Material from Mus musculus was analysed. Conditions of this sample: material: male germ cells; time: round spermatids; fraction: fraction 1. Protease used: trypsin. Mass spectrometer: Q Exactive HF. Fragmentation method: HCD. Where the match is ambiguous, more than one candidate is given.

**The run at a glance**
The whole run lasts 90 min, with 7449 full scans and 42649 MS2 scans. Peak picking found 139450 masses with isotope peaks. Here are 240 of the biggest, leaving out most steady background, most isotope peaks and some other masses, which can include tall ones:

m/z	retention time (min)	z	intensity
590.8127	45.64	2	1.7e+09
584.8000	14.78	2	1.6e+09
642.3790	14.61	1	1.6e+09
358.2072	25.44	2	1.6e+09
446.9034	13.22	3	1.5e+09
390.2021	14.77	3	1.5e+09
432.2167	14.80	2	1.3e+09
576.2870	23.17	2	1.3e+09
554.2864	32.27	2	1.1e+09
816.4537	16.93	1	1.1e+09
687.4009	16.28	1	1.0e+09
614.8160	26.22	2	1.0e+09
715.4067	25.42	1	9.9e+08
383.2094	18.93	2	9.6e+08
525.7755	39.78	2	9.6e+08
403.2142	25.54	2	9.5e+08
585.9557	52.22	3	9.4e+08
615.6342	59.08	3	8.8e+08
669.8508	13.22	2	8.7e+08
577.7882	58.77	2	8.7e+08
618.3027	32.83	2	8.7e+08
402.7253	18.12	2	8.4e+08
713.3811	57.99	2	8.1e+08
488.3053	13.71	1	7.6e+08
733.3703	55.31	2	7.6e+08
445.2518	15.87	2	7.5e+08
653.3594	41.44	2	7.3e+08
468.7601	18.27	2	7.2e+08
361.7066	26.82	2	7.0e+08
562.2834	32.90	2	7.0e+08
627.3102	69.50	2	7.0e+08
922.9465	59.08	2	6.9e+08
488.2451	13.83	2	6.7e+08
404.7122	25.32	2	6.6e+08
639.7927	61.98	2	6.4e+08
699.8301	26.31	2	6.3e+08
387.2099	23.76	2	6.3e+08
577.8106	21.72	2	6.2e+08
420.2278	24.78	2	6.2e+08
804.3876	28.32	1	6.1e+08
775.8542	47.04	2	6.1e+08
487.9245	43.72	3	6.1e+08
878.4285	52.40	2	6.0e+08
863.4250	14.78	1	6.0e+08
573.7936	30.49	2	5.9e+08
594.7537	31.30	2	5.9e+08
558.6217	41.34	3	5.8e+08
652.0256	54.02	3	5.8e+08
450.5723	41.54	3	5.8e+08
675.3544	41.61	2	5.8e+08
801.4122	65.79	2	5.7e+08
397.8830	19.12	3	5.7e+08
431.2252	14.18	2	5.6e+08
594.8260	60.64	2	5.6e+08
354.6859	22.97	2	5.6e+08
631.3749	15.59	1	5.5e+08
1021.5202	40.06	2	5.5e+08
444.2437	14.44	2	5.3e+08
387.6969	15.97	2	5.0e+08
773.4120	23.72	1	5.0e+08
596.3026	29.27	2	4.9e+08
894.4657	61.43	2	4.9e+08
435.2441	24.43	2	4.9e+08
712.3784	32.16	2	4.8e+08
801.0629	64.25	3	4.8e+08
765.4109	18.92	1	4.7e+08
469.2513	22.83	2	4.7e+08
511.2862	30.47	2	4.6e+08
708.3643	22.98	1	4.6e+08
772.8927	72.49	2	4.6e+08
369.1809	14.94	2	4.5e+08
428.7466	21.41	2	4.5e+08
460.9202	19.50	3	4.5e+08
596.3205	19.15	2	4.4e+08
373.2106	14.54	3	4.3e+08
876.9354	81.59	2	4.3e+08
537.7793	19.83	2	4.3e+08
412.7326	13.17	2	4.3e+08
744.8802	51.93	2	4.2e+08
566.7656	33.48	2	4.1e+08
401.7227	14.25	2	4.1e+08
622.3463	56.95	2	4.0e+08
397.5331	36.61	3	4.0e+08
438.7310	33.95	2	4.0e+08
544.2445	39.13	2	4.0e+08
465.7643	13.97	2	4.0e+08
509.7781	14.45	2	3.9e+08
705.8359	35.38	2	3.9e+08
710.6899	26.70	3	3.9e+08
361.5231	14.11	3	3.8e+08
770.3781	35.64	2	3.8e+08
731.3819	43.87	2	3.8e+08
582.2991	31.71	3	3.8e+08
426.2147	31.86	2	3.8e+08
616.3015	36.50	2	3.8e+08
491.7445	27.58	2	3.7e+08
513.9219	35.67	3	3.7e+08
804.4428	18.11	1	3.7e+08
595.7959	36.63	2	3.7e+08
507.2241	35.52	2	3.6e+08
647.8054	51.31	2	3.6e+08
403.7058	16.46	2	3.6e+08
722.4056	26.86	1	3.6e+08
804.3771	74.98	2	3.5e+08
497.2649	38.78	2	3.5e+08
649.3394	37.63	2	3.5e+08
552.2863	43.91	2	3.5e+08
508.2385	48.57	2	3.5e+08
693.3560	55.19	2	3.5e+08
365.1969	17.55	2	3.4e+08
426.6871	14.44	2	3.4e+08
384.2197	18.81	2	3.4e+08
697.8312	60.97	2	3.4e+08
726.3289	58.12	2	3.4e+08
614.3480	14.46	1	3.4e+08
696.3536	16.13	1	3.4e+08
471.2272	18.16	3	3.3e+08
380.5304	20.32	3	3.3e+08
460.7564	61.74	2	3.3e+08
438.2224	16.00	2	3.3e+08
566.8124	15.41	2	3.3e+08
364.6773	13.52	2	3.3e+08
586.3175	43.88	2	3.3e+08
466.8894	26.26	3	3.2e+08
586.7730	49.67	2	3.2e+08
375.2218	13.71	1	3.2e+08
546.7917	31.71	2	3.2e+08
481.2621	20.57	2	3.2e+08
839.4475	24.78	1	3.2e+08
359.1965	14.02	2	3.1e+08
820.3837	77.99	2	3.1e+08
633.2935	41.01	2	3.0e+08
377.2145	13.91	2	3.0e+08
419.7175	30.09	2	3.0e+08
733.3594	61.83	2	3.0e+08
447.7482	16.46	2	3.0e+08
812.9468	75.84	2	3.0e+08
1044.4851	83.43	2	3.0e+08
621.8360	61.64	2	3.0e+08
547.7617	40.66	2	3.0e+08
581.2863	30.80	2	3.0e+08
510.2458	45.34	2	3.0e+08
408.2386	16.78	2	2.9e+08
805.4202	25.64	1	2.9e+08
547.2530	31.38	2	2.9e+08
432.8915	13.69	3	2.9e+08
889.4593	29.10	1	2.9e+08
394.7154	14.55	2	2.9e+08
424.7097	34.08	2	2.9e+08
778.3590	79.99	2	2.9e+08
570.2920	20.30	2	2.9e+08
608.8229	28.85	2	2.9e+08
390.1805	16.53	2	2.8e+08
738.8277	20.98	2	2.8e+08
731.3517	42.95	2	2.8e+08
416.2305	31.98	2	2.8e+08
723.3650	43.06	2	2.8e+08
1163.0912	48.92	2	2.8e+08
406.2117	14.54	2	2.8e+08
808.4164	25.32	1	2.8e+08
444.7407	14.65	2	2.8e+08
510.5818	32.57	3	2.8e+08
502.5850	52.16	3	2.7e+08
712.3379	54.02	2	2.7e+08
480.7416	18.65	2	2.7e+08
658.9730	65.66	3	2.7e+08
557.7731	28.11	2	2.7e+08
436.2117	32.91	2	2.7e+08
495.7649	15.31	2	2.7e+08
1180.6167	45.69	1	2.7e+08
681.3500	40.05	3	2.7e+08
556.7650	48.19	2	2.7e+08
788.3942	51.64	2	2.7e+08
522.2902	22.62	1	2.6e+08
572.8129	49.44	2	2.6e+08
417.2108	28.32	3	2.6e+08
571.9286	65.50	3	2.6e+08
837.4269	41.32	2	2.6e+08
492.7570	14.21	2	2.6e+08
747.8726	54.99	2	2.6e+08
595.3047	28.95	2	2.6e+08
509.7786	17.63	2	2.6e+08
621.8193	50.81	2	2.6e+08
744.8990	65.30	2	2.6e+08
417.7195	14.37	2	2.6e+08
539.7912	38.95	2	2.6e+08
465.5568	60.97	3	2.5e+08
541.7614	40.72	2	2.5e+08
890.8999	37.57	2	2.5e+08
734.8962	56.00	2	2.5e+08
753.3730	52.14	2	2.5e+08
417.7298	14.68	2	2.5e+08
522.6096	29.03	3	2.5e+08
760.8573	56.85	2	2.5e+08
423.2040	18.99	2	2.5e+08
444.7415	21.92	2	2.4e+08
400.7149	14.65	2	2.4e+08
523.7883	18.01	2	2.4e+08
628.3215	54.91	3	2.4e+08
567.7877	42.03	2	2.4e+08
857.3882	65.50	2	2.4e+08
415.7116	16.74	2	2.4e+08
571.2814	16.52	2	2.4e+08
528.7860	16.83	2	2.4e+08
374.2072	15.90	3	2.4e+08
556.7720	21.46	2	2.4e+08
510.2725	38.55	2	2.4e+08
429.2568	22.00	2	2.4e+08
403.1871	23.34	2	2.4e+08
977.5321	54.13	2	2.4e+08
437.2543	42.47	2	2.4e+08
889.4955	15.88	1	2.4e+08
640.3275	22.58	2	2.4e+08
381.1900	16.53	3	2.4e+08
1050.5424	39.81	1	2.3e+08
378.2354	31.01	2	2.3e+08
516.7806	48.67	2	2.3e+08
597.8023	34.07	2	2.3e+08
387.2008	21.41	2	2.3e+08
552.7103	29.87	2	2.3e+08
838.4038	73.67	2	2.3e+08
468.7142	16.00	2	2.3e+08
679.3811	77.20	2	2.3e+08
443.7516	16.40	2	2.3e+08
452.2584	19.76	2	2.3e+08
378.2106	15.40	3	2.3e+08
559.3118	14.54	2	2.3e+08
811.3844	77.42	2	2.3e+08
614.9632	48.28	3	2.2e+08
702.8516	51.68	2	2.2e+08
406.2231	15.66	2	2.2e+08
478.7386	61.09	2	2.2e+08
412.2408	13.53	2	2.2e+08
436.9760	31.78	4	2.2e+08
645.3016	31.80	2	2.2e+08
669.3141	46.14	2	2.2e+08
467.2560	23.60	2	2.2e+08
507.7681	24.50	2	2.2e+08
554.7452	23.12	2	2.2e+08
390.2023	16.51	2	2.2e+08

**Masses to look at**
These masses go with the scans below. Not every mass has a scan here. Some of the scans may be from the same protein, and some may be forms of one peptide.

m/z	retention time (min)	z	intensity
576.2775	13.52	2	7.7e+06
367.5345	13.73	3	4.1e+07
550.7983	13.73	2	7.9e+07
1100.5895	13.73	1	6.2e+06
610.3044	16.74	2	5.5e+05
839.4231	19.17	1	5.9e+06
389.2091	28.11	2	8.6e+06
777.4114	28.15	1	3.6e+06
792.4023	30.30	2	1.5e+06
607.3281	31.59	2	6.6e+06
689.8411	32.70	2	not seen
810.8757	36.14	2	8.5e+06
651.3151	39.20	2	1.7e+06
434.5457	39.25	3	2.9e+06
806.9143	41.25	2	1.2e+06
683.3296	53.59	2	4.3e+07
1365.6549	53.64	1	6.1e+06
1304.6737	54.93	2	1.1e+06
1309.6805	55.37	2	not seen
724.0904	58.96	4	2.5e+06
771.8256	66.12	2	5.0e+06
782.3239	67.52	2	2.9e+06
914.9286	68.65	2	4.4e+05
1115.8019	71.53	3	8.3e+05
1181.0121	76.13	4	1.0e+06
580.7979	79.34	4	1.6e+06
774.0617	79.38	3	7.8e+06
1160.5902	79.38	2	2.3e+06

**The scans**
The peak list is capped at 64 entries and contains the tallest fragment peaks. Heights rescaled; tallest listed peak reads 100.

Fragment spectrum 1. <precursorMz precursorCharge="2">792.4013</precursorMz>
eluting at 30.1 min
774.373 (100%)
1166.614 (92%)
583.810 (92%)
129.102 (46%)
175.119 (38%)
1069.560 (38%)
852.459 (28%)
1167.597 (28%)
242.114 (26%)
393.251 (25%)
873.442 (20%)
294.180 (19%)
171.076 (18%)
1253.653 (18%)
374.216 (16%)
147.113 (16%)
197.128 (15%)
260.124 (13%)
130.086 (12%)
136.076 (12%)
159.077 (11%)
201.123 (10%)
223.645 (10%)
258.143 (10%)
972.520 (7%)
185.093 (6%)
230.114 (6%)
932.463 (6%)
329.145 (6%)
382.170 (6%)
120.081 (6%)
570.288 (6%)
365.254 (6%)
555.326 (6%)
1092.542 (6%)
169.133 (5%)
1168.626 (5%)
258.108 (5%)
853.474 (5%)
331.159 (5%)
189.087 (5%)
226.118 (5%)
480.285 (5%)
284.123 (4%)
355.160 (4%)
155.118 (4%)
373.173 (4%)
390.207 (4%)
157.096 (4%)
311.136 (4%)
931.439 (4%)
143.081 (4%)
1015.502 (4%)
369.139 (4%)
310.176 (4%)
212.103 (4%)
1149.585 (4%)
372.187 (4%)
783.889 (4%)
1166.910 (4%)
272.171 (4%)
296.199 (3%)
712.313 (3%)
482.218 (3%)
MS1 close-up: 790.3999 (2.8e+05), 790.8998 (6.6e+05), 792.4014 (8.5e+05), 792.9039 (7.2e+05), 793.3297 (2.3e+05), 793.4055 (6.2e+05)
Annotated peaks:
175.119,y_1
390.207,y_3
774.373,y_7
873.442,y_8
972.520,y_9
1069.560,y_10
1166.614,y_11
583.810,y_11++
1253.653,y_12
189.087,b_2
260.124,b_3
331.159,b_4
1149.585,y_11-NH3
171.076,b_2-H2O
242.114,b_3-H2O
783.889,prec-NH3++
143.081,internal AA
157.096,internal SP-CO
159.077,internal SA
169.133,internal PV-CO
185.093,internal SP
197.128,internal PV
212.103,internal SAA-H2O
230.114,internal SAA
258.108,internal EQ
294.180,internal PPV
296.199,internal PVV
311.136,internal AEQ-H2O
329.145,internal AEQ
393.251,internal PPVV
Possible identities:
* TSAASPPVVPSAEQSR (confidence 99%)
Source protein: a variant or close relative of Protein phosphatase inhibitor 2 (Ppp1r2, Q9DCL8)

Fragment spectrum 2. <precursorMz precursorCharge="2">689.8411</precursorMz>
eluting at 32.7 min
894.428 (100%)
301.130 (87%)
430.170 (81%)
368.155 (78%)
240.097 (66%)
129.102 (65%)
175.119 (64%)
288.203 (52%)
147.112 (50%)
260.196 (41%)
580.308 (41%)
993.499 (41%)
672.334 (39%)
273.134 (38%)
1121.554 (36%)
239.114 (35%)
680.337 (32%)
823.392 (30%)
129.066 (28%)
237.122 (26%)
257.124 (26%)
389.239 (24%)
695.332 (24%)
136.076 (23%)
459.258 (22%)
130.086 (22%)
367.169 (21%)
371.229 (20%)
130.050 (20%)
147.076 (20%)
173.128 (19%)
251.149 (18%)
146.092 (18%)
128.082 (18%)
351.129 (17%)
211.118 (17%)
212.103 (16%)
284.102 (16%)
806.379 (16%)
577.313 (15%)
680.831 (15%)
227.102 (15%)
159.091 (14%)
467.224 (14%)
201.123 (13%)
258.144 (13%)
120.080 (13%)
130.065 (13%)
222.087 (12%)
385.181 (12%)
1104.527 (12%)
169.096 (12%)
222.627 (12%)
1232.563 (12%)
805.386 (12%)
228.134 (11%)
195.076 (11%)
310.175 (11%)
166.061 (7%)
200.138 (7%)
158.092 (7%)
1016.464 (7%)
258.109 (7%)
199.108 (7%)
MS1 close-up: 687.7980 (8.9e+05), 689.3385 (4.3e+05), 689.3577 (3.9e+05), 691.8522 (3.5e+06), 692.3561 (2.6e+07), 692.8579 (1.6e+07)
Annotated peaks:
175.119,y_1
288.203,y_2
580.308,y_4
695.332,y_5
823.392,y_6
894.428,y_7
993.499,y_8
1121.554,y_9
257.124,b_2
385.181,b_3
158.092,y_1-NH3
805.386,y_6-H2O
1104.527,y_9-NH3
239.114,b_2-H2O
240.097,b_2-NH3
367.169,b_3-H2O
368.155,b_3-NH3
467.224,b_4-NH3
680.337,prec-H2O++
680.831,prec-NH3++
200.138,internal QV-CO
228.134,internal QV
136.076,Imm-Y
Possible identities:
* QQQVAQDYELR at M+1 (confidence 99%)
Source protein: Centrobin (Cntrob, Q8CB62)

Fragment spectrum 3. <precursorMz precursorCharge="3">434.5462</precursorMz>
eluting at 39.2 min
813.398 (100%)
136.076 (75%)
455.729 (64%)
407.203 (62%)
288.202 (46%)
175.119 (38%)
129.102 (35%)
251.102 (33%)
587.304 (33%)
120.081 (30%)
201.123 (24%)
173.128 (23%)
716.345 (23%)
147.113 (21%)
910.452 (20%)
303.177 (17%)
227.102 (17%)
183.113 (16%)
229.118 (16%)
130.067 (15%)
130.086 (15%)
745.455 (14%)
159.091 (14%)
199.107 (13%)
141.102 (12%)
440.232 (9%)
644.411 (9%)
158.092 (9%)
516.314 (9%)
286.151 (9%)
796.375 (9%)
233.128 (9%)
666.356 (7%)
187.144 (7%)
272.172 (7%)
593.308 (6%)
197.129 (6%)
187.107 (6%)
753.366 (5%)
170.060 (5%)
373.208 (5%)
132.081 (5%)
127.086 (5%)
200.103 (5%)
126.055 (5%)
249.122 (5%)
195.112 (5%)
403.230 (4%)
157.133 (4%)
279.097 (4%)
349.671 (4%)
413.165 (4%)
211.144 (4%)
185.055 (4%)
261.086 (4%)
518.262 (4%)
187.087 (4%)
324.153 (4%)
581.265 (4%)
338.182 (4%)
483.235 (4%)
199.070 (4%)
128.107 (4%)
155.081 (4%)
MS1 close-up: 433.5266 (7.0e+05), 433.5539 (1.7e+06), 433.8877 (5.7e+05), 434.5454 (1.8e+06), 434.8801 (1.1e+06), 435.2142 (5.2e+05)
Annotated peaks:
175.119,y_1
303.177,y_2
440.232,y_3
587.304,y_4
716.345,y_5
813.398,y_6
407.203,y_6++
910.452,y_7
455.729,y_7++
229.118,b_2
158.092,y_1-NH3
286.151,y_2-NH3
349.671,y_5-H2O++
796.375,y_6-NH3
201.123,a_2
195.112,internal PP
199.107,internal PE-CO
227.102,internal PE
251.102,internal DY-CO
279.097,internal DY
324.153,internal PPE
120.081,Imm-F
136.076,Imm-Y
Possible identities:
* IDYPPEFHQR (confidence 99%)
Source protein: YTH domain-containing protein 1 (Ythdc1, E9Q5K9)

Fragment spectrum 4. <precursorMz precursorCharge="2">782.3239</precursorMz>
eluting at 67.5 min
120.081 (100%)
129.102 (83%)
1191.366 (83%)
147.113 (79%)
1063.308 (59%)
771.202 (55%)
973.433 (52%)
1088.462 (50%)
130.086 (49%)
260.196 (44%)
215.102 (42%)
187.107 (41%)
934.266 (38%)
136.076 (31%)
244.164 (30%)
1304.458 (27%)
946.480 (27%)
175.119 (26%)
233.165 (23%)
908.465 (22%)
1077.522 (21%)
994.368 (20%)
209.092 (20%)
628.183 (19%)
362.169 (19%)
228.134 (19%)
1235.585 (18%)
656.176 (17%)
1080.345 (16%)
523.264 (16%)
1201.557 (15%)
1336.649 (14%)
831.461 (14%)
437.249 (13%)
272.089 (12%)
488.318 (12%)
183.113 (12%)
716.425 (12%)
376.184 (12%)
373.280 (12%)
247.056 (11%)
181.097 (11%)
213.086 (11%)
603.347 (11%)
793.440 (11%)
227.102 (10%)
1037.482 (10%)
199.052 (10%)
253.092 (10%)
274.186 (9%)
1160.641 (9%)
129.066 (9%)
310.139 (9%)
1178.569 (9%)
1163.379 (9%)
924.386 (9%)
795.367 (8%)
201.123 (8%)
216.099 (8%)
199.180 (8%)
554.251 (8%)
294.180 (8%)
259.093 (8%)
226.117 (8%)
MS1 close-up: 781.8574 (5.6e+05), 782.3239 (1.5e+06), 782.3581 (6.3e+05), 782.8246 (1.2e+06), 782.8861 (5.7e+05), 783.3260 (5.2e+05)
Annotated peaks:
147.113,y_1
260.196,y_2
373.280,y_3
793.440,y_6
908.465,y_7
523.264,y_8++
656.176,b_5
771.202,b_6
934.266,b_7
1063.308,b_8
1191.366,b_9
1304.458,b_10
129.102,y_1-H2O
130.086,y_1-NH3
247.056,a_2
628.183,a_5
1163.379,a_9
136.076,Imm-Y
Possible identities:
* C(pyrocam)MEDHDYEQLLK (confidence 70%)
Source protein: L-amino-acid oxidase (Il4i1, O09046), if the peptide is right

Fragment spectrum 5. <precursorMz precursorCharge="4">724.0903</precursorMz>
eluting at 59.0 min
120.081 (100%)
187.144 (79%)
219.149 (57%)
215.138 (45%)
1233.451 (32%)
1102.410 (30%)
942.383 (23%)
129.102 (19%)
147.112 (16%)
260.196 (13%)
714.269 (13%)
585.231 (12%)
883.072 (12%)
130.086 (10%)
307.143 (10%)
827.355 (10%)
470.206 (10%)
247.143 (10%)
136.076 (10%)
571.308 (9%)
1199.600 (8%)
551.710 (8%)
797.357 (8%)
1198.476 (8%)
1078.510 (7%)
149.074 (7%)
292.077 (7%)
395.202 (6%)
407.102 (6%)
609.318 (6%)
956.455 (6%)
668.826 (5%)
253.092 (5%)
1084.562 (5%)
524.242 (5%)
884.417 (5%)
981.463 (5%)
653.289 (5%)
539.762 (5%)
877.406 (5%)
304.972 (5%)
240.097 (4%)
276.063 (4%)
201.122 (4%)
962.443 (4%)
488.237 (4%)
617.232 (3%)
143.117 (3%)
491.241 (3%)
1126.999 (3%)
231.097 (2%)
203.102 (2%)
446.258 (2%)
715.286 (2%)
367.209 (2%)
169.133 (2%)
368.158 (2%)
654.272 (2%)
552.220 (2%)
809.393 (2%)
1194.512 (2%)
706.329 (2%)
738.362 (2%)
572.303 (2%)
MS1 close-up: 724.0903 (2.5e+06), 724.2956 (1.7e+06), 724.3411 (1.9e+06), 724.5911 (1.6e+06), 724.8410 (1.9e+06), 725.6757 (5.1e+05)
Annotated peaks:
147.112,y_1
260.196,y_2
446.258,y_4
609.318,y_5
738.362,y_6
809.393,y_7
956.455,y_8
1084.562,y_9
1199.600,y_10
668.826,y_11++
962.443,y_16++
1126.999,y_19++
797.357,y_20+++
883.072,y_23+++
247.143,b_2
1078.510,b_19++
129.102,y_1-H2O
130.086,y_1-NH3
219.149,a_2
201.122,internal VT
203.102,internal TE-CO
231.097,internal TE
253.092,internal HD
395.202,internal TGVH
120.081,Imm-F
136.076,Imm-Y
Possible identities:
* FVTGVHEEATEEDIHDKFAEYGEIK (confidence 99%)
Source protein: RNA-binding protein 8A (Rbm8a, Q9CWZ3)

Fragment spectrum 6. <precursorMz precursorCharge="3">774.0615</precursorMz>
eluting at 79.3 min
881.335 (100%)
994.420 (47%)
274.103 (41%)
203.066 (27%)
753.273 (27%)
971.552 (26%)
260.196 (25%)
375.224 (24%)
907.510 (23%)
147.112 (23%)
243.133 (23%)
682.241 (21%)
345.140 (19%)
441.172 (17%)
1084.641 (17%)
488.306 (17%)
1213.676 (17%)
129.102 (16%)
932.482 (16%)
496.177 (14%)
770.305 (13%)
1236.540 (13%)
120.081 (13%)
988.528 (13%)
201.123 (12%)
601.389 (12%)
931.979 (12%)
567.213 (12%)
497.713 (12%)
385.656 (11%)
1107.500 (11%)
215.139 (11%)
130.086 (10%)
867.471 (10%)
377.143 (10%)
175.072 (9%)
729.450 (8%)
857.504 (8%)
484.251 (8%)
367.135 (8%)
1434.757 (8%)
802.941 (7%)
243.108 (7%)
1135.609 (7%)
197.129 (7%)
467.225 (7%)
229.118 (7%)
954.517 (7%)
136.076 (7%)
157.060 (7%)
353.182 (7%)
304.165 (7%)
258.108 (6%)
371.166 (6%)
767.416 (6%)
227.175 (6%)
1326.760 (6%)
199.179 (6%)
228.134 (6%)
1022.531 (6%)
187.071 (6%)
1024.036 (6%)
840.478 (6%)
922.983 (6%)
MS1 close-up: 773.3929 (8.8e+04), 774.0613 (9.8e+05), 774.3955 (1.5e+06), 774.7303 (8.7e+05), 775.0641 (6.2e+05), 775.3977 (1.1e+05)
Annotated peaks:
147.112,y_1
907.510,y_7
1022.531,y_8
1135.609,y_9
1434.757,y_12
767.416,y_13++
802.941,y_14++
867.471,y_15++
931.979,y_16++
988.528,y_17++
1024.036,y_18++
203.066,b_2
274.103,b_3
345.140,b_4
129.102,y_1-H2O
130.086,y_1-NH3
922.983,y_16-H2O++
175.072,a_2
258.108,internal DAA
932.482,y_16++ M+1
Possible identities:
* SDAALEEAVAEVLDHRPIEQK (confidence 99%)
Source protein: Exopolyphosphatase PRUNE1 (Prune1, Q8BIW1)

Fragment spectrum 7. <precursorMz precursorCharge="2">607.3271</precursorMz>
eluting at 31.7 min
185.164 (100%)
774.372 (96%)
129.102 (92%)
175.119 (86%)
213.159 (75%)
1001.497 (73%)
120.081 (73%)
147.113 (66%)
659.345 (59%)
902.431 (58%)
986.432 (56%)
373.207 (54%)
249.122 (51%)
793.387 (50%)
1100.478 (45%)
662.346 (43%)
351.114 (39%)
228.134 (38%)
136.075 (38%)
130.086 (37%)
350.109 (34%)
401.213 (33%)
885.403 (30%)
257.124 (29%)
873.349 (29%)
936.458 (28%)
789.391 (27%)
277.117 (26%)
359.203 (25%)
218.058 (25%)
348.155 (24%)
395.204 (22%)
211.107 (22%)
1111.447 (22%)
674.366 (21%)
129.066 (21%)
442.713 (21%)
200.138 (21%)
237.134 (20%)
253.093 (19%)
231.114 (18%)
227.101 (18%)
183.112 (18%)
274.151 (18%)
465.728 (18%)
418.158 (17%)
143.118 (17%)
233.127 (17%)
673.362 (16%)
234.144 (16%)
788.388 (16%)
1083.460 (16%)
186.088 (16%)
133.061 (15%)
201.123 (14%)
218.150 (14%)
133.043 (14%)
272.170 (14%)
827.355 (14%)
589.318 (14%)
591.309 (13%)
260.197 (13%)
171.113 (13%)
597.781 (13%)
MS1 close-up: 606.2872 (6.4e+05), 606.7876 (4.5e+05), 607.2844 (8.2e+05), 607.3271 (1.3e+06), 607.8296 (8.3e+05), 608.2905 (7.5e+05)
Annotated peaks:
175.119,y_1
659.345,y_5
774.372,y_6
902.431,y_7
1001.497,y_8
213.159,b_2
885.403,y_7-NH3
442.713,y_7-H2O++
185.164,a_2
Possible identities:
* LVVQN(deam)NEQLR (confidence 98%)
Source protein: Histone H2A-like 1 (H2al1a, Q5M8Q2)

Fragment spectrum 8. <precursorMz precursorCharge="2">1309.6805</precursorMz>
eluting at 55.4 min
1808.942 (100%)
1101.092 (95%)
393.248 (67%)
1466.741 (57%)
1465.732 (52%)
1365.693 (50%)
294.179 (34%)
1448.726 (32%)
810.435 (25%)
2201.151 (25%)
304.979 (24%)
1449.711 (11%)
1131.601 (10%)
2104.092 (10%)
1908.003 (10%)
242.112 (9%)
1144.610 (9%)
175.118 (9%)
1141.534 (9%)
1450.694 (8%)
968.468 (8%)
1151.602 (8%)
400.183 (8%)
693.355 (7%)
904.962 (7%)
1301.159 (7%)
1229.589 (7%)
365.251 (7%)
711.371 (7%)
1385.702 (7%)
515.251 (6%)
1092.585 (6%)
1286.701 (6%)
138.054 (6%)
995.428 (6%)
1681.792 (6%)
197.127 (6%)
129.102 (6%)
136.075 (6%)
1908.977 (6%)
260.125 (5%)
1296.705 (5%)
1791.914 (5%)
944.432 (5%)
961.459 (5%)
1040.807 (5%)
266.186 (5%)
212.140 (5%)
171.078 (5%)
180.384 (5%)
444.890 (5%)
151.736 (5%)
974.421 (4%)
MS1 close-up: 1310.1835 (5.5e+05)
Annotated peaks:
1296.705,y_11
1808.942,y_16
904.962,y_16++
1908.003,y_17
2104.092,y_19
2201.151,y_20
1101.092,y_20++
1144.610,y_21++
260.125,b_3
515.251,b_6
711.371,b_8
810.435,b_9
129.102,y_1-H2O
1791.914,y_16-NH3
1092.585,y_20-NH3++
171.078,b_2-H2O
242.112,b_3-H2O
400.183,b_5-H2O
693.355,b_8-H2O
1301.159,prec-NH3++
197.127,internal PV
294.179,internal PPV
393.248,internal PPVV
Possible identities:
* TSAASPPVVPSAEQPRPIVEEELSK (confidence 90%)
Source protein: Protein phosphatase inhibitor 2 (Ppp1r2, Q9DCL8)

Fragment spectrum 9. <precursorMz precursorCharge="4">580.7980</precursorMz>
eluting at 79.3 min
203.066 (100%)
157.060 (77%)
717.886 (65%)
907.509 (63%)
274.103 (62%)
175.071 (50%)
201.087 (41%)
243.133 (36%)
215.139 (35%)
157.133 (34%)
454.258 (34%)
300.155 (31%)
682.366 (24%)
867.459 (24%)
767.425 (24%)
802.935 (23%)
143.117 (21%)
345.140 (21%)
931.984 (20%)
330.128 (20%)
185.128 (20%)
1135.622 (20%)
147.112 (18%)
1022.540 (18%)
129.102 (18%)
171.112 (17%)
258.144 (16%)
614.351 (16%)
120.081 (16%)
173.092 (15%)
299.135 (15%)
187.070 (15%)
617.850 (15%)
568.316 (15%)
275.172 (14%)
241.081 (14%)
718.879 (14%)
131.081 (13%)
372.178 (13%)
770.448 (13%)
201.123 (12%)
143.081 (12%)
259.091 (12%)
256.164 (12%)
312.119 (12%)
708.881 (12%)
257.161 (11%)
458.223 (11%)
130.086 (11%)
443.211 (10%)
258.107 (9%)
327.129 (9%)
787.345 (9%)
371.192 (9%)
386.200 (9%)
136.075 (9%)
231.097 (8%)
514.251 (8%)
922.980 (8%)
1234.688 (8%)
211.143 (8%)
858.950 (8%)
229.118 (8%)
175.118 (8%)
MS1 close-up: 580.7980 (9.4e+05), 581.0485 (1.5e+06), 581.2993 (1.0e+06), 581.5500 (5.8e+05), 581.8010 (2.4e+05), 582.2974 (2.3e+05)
The same neutral mass as scan 6, at another charge and at about the same time. Recurring here: that scan's y_1, y_7, y_8, y_9, y_13++, y_14++, y_15++ and y_16++.
Annotated peaks:
147.112,y_1
275.172,y_2
614.351,y_5
770.448,y_6
907.509,y_7
454.258,y_7++
1022.540,y_8
1135.622,y_9
568.316,y_9++
1234.688,y_10
617.850,y_10++
682.366,y_11++
717.886,y_12++
767.425,y_13++
802.935,y_14++
867.459,y_15++
931.984,y_16++
203.066,b_2
274.103,b_3
345.140,b_4
458.223,b_5
787.345,b_8
129.102,y_1-H2O
130.086,y_1-NH3
257.161,y_2-H2O
258.144,y_2-NH3
386.200,y_3-H2O
708.881,y_12-H2O++
858.950,y_15-NH3++
922.980,y_16-H2O++
327.129,b_4-H2O
175.071,a_2
143.081,internal AA
143.117,internal AV-CO
157.133,internal AL-CO
171.112,internal AV
173.092,internal EA-CO
185.128,internal AL
187.070,internal DA
201.087,internal EA
201.123,internal EV-CO
211.143,internal PI
215.139,internal LE-CO
229.118,internal EV
231.097,internal EE-CO
241.081,internal EE-H2O
243.133,internal LE
256.164,internal AAL
258.107,internal EQ
259.091,internal EE
300.155,internal EAV
312.119,internal EEA-H2O
330.128,internal EEA
371.192,internal IEQ
372.178,internal LEE
443.211,internal ALEE
Possible identities:
* SDAALEEAVAEVLDHRPIEQK (confidence 99%)
Source protein: Exopolyphosphatase PRUNE1 (Prune1, Q8BIW1)

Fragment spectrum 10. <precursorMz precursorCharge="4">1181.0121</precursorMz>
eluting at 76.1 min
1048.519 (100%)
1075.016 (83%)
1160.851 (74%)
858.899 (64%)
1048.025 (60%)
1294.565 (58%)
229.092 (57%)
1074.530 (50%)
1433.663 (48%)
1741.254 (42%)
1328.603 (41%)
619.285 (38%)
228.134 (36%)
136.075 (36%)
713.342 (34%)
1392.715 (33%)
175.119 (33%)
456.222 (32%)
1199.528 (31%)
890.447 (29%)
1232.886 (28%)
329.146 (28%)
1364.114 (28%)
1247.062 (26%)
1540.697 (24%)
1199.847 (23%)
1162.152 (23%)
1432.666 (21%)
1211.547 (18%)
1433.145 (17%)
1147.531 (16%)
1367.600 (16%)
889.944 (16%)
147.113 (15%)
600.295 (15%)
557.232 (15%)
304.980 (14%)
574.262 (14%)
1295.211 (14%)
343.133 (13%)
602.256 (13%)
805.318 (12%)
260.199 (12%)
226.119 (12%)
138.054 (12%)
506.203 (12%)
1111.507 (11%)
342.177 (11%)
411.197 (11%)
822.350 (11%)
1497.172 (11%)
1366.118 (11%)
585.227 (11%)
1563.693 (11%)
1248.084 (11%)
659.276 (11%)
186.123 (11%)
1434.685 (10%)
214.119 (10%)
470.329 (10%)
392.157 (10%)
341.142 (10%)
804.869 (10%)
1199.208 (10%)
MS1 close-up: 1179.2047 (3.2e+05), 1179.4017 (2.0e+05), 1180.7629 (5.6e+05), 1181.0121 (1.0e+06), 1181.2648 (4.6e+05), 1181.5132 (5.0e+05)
Annotated peaks:
175.119,y_1
600.295,y_10++
1328.603,y_11
713.342,y_12++
858.899,y_14++
1111.507,y_18++
1211.547,y_20++
1247.062,y_21++
1364.114,y_23++
1432.666,y_24++
1497.172,y_25++
1160.851,y_29+++
1199.208,y_30+++
1367.600,y_35+++
228.134,b_2
342.177,b_3
456.222,b_4
619.285,b_5
602.256,b_5-NH3
659.276,b_6-NH3
822.350,b_7-NH3
392.157,internal NNY
506.203,internal NNNY
136.075,Imm-Y
Possible identities:
* INNNYGYGEVDPQMMEHAYAEANYLDQYPEGERPEEQQAR at M+2 (confidence 70%)
* INNNYGYGEVDPQ(deam)MMEHAYAEANYLDQYPEGERPEEQQAR at M+1 (confidence 15%)
Source protein: L-amino-acid oxidase (Il4i1, O09046)

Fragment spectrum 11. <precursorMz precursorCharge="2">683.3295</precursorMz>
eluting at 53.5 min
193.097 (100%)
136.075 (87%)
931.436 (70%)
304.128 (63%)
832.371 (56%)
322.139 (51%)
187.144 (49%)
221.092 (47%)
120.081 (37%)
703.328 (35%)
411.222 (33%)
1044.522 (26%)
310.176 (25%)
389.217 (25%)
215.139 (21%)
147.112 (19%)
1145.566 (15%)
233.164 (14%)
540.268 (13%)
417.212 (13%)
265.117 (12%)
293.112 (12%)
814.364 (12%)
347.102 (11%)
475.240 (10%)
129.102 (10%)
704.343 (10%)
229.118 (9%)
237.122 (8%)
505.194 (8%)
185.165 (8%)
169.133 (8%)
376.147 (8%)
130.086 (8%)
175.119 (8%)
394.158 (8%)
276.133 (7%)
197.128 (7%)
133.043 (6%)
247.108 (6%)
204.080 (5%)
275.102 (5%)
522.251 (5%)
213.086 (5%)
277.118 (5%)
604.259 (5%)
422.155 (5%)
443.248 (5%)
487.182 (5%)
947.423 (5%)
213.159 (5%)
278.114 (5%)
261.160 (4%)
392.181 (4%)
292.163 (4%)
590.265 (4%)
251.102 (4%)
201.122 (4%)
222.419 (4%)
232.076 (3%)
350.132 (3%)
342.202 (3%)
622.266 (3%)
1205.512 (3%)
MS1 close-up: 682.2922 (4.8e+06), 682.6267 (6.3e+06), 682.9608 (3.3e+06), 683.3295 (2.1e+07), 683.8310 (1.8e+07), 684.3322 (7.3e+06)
Annotated peaks:
147.112,y_1
310.176,y_2
411.222,y_3
540.268,y_4
703.328,y_5
832.371,y_6
931.436,y_7
1044.522,y_8
1145.566,y_9
221.092,b_2
322.139,b_3
129.102,y_1-H2O
130.086,y_1-NH3
292.163,y_2-H2O
522.251,y_4-H2O
814.364,y_6-H2O
304.128,b_3-H2O
417.212,b_4-H2O
193.097,a_2
185.165,internal LV-CO
187.144,internal TL-CO
197.128,internal TL-H2O
201.122,internal VE-CO
213.159,internal LV
215.139,internal TL
229.118,internal VE
237.122,internal YT-CO
247.108,internal YT-H2O
265.117,internal YT
275.102,internal EY-H2O
293.112,internal EY
342.202,internal LVE
376.147,internal YET-H2O
392.181,internal VEY
394.158,internal YET
422.155,internal EYE
443.248,internal TLVE
136.075,Imm-Y
Possible identities:
* GYTLVEYETYK (confidence 99%)
Source protein: RNA-binding protein 8A (Rbm8a, Q9CWZ3)

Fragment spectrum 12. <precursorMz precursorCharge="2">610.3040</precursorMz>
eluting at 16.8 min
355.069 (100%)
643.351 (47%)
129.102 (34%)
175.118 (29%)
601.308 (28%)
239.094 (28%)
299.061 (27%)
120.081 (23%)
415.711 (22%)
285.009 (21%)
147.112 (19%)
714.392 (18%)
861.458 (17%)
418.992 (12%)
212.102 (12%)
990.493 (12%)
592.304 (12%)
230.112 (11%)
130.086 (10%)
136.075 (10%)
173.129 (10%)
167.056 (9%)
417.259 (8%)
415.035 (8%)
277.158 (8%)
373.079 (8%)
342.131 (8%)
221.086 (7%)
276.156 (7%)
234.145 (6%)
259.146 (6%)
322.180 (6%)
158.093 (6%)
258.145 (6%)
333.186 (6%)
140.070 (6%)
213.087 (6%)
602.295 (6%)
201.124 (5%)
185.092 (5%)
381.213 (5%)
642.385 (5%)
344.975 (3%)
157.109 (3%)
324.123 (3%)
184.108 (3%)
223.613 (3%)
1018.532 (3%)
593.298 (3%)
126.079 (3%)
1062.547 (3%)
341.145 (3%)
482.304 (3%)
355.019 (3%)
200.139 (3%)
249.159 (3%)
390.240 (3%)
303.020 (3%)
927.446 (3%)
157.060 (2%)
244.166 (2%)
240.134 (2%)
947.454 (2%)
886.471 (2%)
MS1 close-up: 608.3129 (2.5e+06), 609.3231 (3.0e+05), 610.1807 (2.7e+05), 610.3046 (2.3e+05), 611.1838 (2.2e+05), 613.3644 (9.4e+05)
Annotated peaks:
175.118,y_1
417.259,y_4
643.351,y_6
322.180,y_6++
714.392,y_7
861.458,y_8
990.493,y_9
230.112,b_2
157.109,y_1-H2O
158.093,y_1-NH3
212.102,b_2-H2O
213.087,b_2-NH3
341.145,b_3-H2O
342.131,b_3-NH3
601.308,prec-H2O++
120.081,Imm-F
Possible identities:
* QTEFAPEGGKR (confidence 99%)
Source protein: ARL14 effector protein (Arl14ep, Q8BIX3)

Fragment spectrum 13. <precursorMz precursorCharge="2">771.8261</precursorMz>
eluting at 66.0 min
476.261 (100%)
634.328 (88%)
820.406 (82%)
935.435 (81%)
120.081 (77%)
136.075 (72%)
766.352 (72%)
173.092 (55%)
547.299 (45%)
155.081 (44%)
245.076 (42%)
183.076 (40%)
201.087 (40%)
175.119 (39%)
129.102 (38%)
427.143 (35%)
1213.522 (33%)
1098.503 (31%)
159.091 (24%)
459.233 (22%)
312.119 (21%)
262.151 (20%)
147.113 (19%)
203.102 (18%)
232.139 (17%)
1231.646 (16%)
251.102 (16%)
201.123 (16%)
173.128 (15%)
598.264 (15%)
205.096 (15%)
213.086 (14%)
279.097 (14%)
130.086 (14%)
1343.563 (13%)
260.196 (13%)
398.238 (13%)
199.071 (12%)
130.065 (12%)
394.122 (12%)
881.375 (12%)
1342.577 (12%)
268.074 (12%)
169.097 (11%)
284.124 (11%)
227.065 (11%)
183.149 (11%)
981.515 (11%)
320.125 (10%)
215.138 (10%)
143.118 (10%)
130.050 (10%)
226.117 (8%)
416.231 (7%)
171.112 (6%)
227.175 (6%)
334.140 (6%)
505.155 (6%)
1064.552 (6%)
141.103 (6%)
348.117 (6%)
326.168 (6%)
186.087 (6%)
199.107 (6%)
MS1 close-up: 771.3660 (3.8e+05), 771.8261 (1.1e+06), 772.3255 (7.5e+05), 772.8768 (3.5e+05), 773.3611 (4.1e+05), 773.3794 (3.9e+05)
Annotated peaks:
175.119,y_1
232.139,y_2
476.261,y_4
547.299,y_5
634.328,y_6
820.406,y_7
935.435,y_8
1098.503,y_9
1213.522,y_10
1342.577,y_11
201.087,b_2
459.233,y_4-NH3
598.264,y_10-H2O++
183.076,b_2-H2O
312.119,b_3-H2O
427.143,b_4-H2O
173.092,a_2
141.103,internal AP-CO
169.097,internal AP
205.096,internal FG
227.065,internal ED-H2O
245.076,internal ED
251.102,internal DY-CO
279.097,internal DY
394.122,internal DYD
120.081,Imm-F
136.075,Imm-Y
159.091,Imm-W
Possible identities:
* EAEDYDWSAPFGR (confidence 99%)
Source protein: L-amino-acid oxidase (Il4i1, O09046)

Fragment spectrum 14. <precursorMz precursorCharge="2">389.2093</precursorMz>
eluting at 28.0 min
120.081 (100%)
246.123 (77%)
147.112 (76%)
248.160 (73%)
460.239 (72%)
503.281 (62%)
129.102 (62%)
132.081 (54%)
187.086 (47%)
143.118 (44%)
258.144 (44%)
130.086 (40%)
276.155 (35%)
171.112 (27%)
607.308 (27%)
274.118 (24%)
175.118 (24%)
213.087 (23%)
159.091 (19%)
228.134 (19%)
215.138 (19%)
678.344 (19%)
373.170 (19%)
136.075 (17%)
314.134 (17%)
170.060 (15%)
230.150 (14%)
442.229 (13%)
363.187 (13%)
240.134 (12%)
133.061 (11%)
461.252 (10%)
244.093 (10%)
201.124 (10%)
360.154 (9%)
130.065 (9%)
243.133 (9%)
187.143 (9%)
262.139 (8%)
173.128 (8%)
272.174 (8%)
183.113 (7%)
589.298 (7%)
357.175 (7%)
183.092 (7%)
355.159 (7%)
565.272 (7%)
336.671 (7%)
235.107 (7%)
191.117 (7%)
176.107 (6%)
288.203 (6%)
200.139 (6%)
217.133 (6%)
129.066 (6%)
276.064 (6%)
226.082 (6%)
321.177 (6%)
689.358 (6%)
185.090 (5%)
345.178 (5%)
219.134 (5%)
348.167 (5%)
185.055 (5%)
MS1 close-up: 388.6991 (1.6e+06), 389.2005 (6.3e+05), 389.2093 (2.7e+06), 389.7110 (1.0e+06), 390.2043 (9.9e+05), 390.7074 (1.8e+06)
Annotated peaks:
147.112,y_1
248.160,y_2
363.187,y_3
460.239,y_4
607.308,y_5
678.344,y_6
171.112,b_2
129.102,y_1-H2O
130.086,y_1-NH3
230.150,y_2-H2O
345.178,y_3-H2O
442.229,y_4-H2O
589.298,y_5-H2O
143.118,a_2
314.134,internal PDT
360.154,internal FPD
120.081,Imm-F
Possible identities:
* VAFPDTK (confidence 99%)
Source protein: Alpha/beta hydrolase domain-containing protein 17B (Abhd17b, Q7M759) (or a close relative)

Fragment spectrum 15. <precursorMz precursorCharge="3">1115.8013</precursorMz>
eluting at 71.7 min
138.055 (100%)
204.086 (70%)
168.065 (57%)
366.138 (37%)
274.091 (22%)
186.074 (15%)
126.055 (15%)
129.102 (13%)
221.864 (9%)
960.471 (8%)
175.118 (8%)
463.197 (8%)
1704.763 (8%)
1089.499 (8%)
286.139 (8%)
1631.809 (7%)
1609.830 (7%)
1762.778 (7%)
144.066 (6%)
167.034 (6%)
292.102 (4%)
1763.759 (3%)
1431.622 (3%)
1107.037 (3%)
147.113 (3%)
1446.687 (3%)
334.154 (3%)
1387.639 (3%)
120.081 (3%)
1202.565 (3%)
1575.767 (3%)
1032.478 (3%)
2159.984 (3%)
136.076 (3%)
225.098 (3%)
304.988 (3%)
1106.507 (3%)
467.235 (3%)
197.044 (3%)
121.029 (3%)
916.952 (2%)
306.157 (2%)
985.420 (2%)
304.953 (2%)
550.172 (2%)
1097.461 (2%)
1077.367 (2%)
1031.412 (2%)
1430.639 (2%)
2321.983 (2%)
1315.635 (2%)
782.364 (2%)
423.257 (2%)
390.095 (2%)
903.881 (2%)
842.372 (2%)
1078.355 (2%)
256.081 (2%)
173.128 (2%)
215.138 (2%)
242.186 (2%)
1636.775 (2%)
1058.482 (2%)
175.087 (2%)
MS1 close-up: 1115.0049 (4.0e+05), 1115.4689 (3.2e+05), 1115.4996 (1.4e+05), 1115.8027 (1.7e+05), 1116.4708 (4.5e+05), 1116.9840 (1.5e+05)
Annotated peaks: no assignments
Possible identities: none found

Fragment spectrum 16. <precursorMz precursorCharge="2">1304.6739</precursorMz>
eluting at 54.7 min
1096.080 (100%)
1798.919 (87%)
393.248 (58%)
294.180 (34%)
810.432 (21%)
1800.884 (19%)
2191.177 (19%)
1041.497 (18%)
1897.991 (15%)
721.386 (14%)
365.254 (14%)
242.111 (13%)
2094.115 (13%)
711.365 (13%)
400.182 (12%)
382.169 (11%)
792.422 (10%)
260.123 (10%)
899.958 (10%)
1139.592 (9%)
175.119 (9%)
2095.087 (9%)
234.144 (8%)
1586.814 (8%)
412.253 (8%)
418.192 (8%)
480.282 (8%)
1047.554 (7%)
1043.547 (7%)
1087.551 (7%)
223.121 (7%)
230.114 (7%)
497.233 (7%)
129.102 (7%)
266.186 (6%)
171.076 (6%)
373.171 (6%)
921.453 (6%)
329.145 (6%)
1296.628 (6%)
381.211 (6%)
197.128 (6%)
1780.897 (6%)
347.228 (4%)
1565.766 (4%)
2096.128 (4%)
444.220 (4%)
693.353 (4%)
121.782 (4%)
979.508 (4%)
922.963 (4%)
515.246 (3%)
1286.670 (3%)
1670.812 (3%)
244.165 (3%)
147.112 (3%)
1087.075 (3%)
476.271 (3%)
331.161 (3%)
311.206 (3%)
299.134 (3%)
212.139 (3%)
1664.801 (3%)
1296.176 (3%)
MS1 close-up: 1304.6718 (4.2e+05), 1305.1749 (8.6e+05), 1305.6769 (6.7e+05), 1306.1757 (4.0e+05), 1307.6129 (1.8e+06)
Compared with scan 1, this peptide measures about 1024.55 Da heavier. Shared peaks include scan 1's b_3 and b_4. Shifted by that mass, divided by the ion's charge: scan 1's y_7 to 1798.919 (y_16 here), y_8 to 1897.991 (y_17 here), y_10 to 2094.115 (y_19 here), y_11++ to 1096.080 (y_20++ here).
Annotated peaks:
147.112,y_1
234.144,y_2
347.228,y_3
476.271,y_4
1798.919,y_16
899.958,y_16++
1897.991,y_17
2094.115,y_19
1047.554,y_19++
1096.080,y_20++
1139.592,y_21++
260.123,b_3
331.161,b_4
418.192,b_5
515.246,b_6
711.365,b_8
810.432,b_9
129.102,y_1-H2O
1780.897,y_16-H2O
1087.075,y_20-H2O++
171.076,b_2-H2O
242.111,b_3-H2O
400.182,b_5-H2O
497.233,b_6-H2O
693.353,b_8-H2O
792.422,b_9-H2O
197.128,internal PV
230.114,internal SAA
294.180,internal PPV
329.145,internal AEQ
381.211,internal SPPV
393.248,internal PPVV
480.282,internal PVVPS
Possible identities:
* TSAASPPVVPSAEQSRPIVEEELSK (confidence 99%)
Source protein: a variant or close relative of Protein phosphatase inhibitor 2 (Ppp1r2, Q9DCL8)

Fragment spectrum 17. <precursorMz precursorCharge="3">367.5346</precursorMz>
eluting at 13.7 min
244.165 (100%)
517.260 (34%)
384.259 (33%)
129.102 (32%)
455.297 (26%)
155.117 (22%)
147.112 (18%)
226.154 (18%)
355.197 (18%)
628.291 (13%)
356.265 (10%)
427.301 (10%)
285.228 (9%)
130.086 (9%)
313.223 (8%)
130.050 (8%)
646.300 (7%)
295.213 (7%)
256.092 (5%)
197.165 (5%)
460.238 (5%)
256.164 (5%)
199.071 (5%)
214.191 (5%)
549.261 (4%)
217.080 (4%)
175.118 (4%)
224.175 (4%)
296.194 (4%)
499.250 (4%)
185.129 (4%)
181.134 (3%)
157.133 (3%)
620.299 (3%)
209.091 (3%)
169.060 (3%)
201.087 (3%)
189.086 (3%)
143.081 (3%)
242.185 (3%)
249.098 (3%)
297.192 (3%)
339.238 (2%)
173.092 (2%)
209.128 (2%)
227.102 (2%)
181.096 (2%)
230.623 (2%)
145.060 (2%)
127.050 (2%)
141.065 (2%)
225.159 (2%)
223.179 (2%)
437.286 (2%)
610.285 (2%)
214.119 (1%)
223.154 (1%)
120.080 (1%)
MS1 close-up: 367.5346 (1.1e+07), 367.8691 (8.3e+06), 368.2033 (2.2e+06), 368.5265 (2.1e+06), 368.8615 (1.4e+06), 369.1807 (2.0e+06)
Annotated peaks:
147.112,y_1
244.165,y_2
460.238,y_4
230.623,y_4++
517.260,y_5
646.300,y_6
242.185,b_2
313.223,b_3
384.259,b_4
455.297,b_5
129.102,y_1-H2O
130.086,y_1-NH3
226.154,y_2-H2O
355.197,y_3-H2O
499.250,y_5-H2O
628.291,y_6-H2O
224.175,b_2-H2O
225.159,b_2-NH3
295.213,b_3-H2O
296.194,b_3-NH3
437.286,b_5-H2O
214.191,a_2
285.228,a_3
356.265,a_4
427.301,a_5
127.050,internal GS-H2O
143.081,internal AA
145.060,internal GS
157.133,internal LA-CO
173.092,internal AE-CO
185.129,internal LA
189.086,internal SE-CO
199.071,internal SE-H2O
201.087,internal AE
209.091,internal EP-H2O
214.119,internal AAA
217.080,internal SE
227.102,internal EP
256.164,internal LAA
Possible identities:
* KLAAAEGSEPK (confidence 99%)
Source protein: Protein phosphatase inhibitor 2 (Ppp1r2, Q9DCL8)

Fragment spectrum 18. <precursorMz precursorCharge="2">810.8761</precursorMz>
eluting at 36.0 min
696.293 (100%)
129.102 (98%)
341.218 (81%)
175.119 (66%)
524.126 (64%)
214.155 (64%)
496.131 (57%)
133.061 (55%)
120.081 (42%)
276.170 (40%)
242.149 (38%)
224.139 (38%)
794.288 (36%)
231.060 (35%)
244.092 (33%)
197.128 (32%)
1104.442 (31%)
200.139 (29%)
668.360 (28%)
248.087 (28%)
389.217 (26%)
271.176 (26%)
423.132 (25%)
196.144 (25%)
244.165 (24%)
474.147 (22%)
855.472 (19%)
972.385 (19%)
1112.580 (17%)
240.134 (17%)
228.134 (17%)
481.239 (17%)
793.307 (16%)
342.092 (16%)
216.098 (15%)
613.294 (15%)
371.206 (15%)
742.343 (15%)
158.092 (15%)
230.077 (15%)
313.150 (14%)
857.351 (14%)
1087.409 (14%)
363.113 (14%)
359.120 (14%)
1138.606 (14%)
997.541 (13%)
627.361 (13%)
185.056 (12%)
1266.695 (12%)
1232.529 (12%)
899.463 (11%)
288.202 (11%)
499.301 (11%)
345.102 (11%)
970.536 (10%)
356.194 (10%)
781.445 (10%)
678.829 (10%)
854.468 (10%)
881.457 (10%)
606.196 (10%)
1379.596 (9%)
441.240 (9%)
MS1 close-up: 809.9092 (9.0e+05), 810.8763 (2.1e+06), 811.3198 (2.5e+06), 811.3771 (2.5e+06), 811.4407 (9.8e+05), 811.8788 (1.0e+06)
Annotated peaks:
133.061,y_1
248.087,y_2
363.113,y_3
606.196,y_5
1104.442,y_11
1232.529,y_12
1379.596,y_13
242.149,b_2
389.217,b_3
230.077,y_2-H2O
231.060,y_2-NH3
345.102,y_3-H2O
474.147,y_4-H2O
1087.409,y_11-NH3
224.139,b_2-H2O
371.206,b_3-H2O
499.301,b_4-H2O
356.194,b_7-NH3++
899.463,b_9-NH3
997.541,b_10-H2O
1112.580,b_11-NH3
678.829,b_13-NH3++
214.155,a_2
216.098,internal GGT
313.150,internal PGGT
359.120,internal NED
120.081,Imm-F
Possible identities:
* QLFKPGGTSVNEDDN (confidence 99%)
Source protein: Histone H2A-like 1 (H2al1a, Q5M8Q2)

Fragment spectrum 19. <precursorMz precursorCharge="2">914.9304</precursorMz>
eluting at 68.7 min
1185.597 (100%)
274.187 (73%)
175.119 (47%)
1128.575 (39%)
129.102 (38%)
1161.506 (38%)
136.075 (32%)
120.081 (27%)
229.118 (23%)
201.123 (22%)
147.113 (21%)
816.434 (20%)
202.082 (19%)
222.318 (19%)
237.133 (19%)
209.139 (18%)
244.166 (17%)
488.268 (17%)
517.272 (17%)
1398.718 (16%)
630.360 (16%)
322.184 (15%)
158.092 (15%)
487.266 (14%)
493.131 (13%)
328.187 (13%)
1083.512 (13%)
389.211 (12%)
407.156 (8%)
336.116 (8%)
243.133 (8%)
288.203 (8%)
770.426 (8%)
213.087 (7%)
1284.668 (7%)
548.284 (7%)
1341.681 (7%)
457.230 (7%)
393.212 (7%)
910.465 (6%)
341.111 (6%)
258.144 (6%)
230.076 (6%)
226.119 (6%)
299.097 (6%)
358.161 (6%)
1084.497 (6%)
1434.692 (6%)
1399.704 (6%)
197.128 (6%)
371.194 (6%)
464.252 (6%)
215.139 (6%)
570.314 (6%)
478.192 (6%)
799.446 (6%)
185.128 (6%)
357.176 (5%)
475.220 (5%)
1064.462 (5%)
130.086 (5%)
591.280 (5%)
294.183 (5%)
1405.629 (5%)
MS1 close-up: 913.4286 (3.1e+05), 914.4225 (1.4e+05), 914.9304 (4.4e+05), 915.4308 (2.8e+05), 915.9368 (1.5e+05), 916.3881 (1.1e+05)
Annotated peaks:
175.119,y_1
274.187,y_2
389.211,y_3
517.272,y_4
630.360,y_5
816.434,y_6
1128.575,y_9
1185.597,y_10
1284.668,y_11
1341.681,y_12
1398.718,y_13
202.082,b_2
158.092,y_1-NH3
299.097,b_3-NH3
230.076,internal ND
357.176,internal LQD
Possible identities:
* SNNDGGVGPSQWLQDVR (confidence 99%)
Source protein: BEN domain containing 2 (Bend2, A0A140LIQ5)

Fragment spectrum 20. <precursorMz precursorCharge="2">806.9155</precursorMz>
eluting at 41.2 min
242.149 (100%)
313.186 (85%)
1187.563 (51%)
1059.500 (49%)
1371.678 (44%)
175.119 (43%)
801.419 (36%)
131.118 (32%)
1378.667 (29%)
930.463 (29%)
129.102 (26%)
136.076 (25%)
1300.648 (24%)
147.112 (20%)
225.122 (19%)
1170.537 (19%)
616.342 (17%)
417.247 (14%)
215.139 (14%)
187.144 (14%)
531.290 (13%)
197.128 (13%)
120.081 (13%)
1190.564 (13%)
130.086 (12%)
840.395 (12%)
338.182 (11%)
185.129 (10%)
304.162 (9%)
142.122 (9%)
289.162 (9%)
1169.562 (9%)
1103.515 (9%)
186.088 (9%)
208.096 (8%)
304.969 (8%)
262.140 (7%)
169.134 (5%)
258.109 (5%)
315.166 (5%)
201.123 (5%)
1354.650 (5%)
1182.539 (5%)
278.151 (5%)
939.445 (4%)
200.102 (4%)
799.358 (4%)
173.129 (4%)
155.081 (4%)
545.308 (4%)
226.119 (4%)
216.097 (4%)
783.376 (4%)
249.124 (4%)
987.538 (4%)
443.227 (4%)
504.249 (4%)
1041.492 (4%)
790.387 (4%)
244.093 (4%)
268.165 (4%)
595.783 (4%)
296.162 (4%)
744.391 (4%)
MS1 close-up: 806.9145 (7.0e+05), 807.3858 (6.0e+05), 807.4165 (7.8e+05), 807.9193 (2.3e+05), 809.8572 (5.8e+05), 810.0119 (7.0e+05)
Annotated peaks:
175.119,y_1
304.162,y_2
417.247,y_3
545.308,y_4
616.342,y_5
744.391,y_6
801.419,y_7
930.463,y_8
1059.500,y_9
1187.563,y_10
1300.648,y_11
1371.678,y_12
242.149,b_2
313.186,b_3
1041.492,y_9-H2O
1169.562,y_10-H2O
1170.537,y_10-NH3
1354.650,y_12-NH3
225.122,b_2-NH3
296.162,b_3-NH3
185.129,internal AL
186.088,internal GQ
200.102,internal QA
258.109,internal QE
Possible identities:
* LQALQEEGQAQLER (confidence 99%)
Source protein: Centrobin (Cntrob, Q8CB62)

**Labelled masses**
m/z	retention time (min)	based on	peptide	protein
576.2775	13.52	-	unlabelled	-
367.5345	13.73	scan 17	KLAAAEGSEPK	Ppp1r2
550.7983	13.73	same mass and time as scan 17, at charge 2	KLAAAEGSEPK	Ppp1r2
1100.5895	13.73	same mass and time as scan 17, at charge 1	KLAAAEGSEPK	Ppp1r2
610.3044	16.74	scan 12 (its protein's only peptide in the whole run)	QTEFAPEGGKR	Arl14ep (rests on one peptide)
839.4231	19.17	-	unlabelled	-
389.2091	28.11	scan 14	VAFPDTK	Abhd17b (or a close relative)
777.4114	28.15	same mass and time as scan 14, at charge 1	VAFPDTK	Abhd17b (or a close relative)
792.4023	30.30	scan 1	TSAASPPVVPSAEQSR	a variant or close relative of Ppp1r2
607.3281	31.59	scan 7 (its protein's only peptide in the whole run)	LVVQN(deam)NEQLR	H2al1a (rests on one peptide)
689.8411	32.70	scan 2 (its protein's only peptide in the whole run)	QQQVAQDYELR at M+1	Cntrob (rests on one peptide)
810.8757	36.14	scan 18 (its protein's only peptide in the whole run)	QLFKPGGTSVNEDDN	H2al1a (rests on one peptide)
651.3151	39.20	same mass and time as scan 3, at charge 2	IDYPPEFHQR	Ythdc1
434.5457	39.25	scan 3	IDYPPEFHQR	Ythdc1
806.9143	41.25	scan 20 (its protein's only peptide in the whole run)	LQALQEEGQAQLER	Cntrob (rests on one peptide)
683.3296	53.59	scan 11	GYTLVEYETYK	Rbm8a
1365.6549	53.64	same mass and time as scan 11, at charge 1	GYTLVEYETYK	Rbm8a
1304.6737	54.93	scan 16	TSAASPPVVPSAEQSRPIVEEELSK	a variant or close relative of Ppp1r2
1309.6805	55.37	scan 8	TSAASPPVVPSAEQPRPIVEEELSK	Ppp1r2
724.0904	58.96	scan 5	FVTGVHEEATEEDIHDKFAEYGEIK	Rbm8a
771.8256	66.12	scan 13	EAEDYDWSAPFGR	Il4i1
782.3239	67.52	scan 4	C(pyrocam)MEDHDYEQLLK (uncertain)	Il4i1, if the peptide is right
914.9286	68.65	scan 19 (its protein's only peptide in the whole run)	SNNDGGVGPSQWLQDVR	Bend2 (rests on one peptide)
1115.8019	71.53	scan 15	unlabelled	-
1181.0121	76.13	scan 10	INNNYGYGEVDPQMMEHAYAEANYLDQYPEGERPEEQQAR at M+2 (uncertain)	Il4i1
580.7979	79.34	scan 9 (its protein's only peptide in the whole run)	SDAALEEAVAEVLDHRPIEQK	Prune1 (rests on one peptide)
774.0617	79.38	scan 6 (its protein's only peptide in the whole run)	SDAALEEAVAEVLDHRPIEQK	Prune1 (rests on one peptide)
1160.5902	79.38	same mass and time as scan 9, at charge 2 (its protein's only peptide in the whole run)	SDAALEEAVAEVLDHRPIEQK	Prune1 (rests on one peptide)

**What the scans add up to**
- Scans 1, 8, 16 and 17: 4 peptides of Protein phosphatase inhibitor 2 (Ppp1r2, Q9DCL8) or of its close relatives.
- Scans 2 and 20: 2 peptides of Centrobin (Cntrob, Q8CB62). These scans cover residues 368-381 and 509-519 of its 887 residues.
- Scans 5 and 11: 2 peptides of RNA-binding protein 8A (Rbm8a, Q9CWZ3). These scans cover residues 76-100 and 115-125 of its 174 residues.
- Scans 7 and 18: 2 peptides of Histone H2A-like 1 (H2al1a, Q5M8Q2). These scans cover residues 81-105 of its 105 residues.
- Scans 10 and 13: 2 peptides of L-amino-acid oxidase (Il4i1, O09046). These scans cover residues 461-473 and 502-541 of its 630 residues. Scan 4 may belong here too.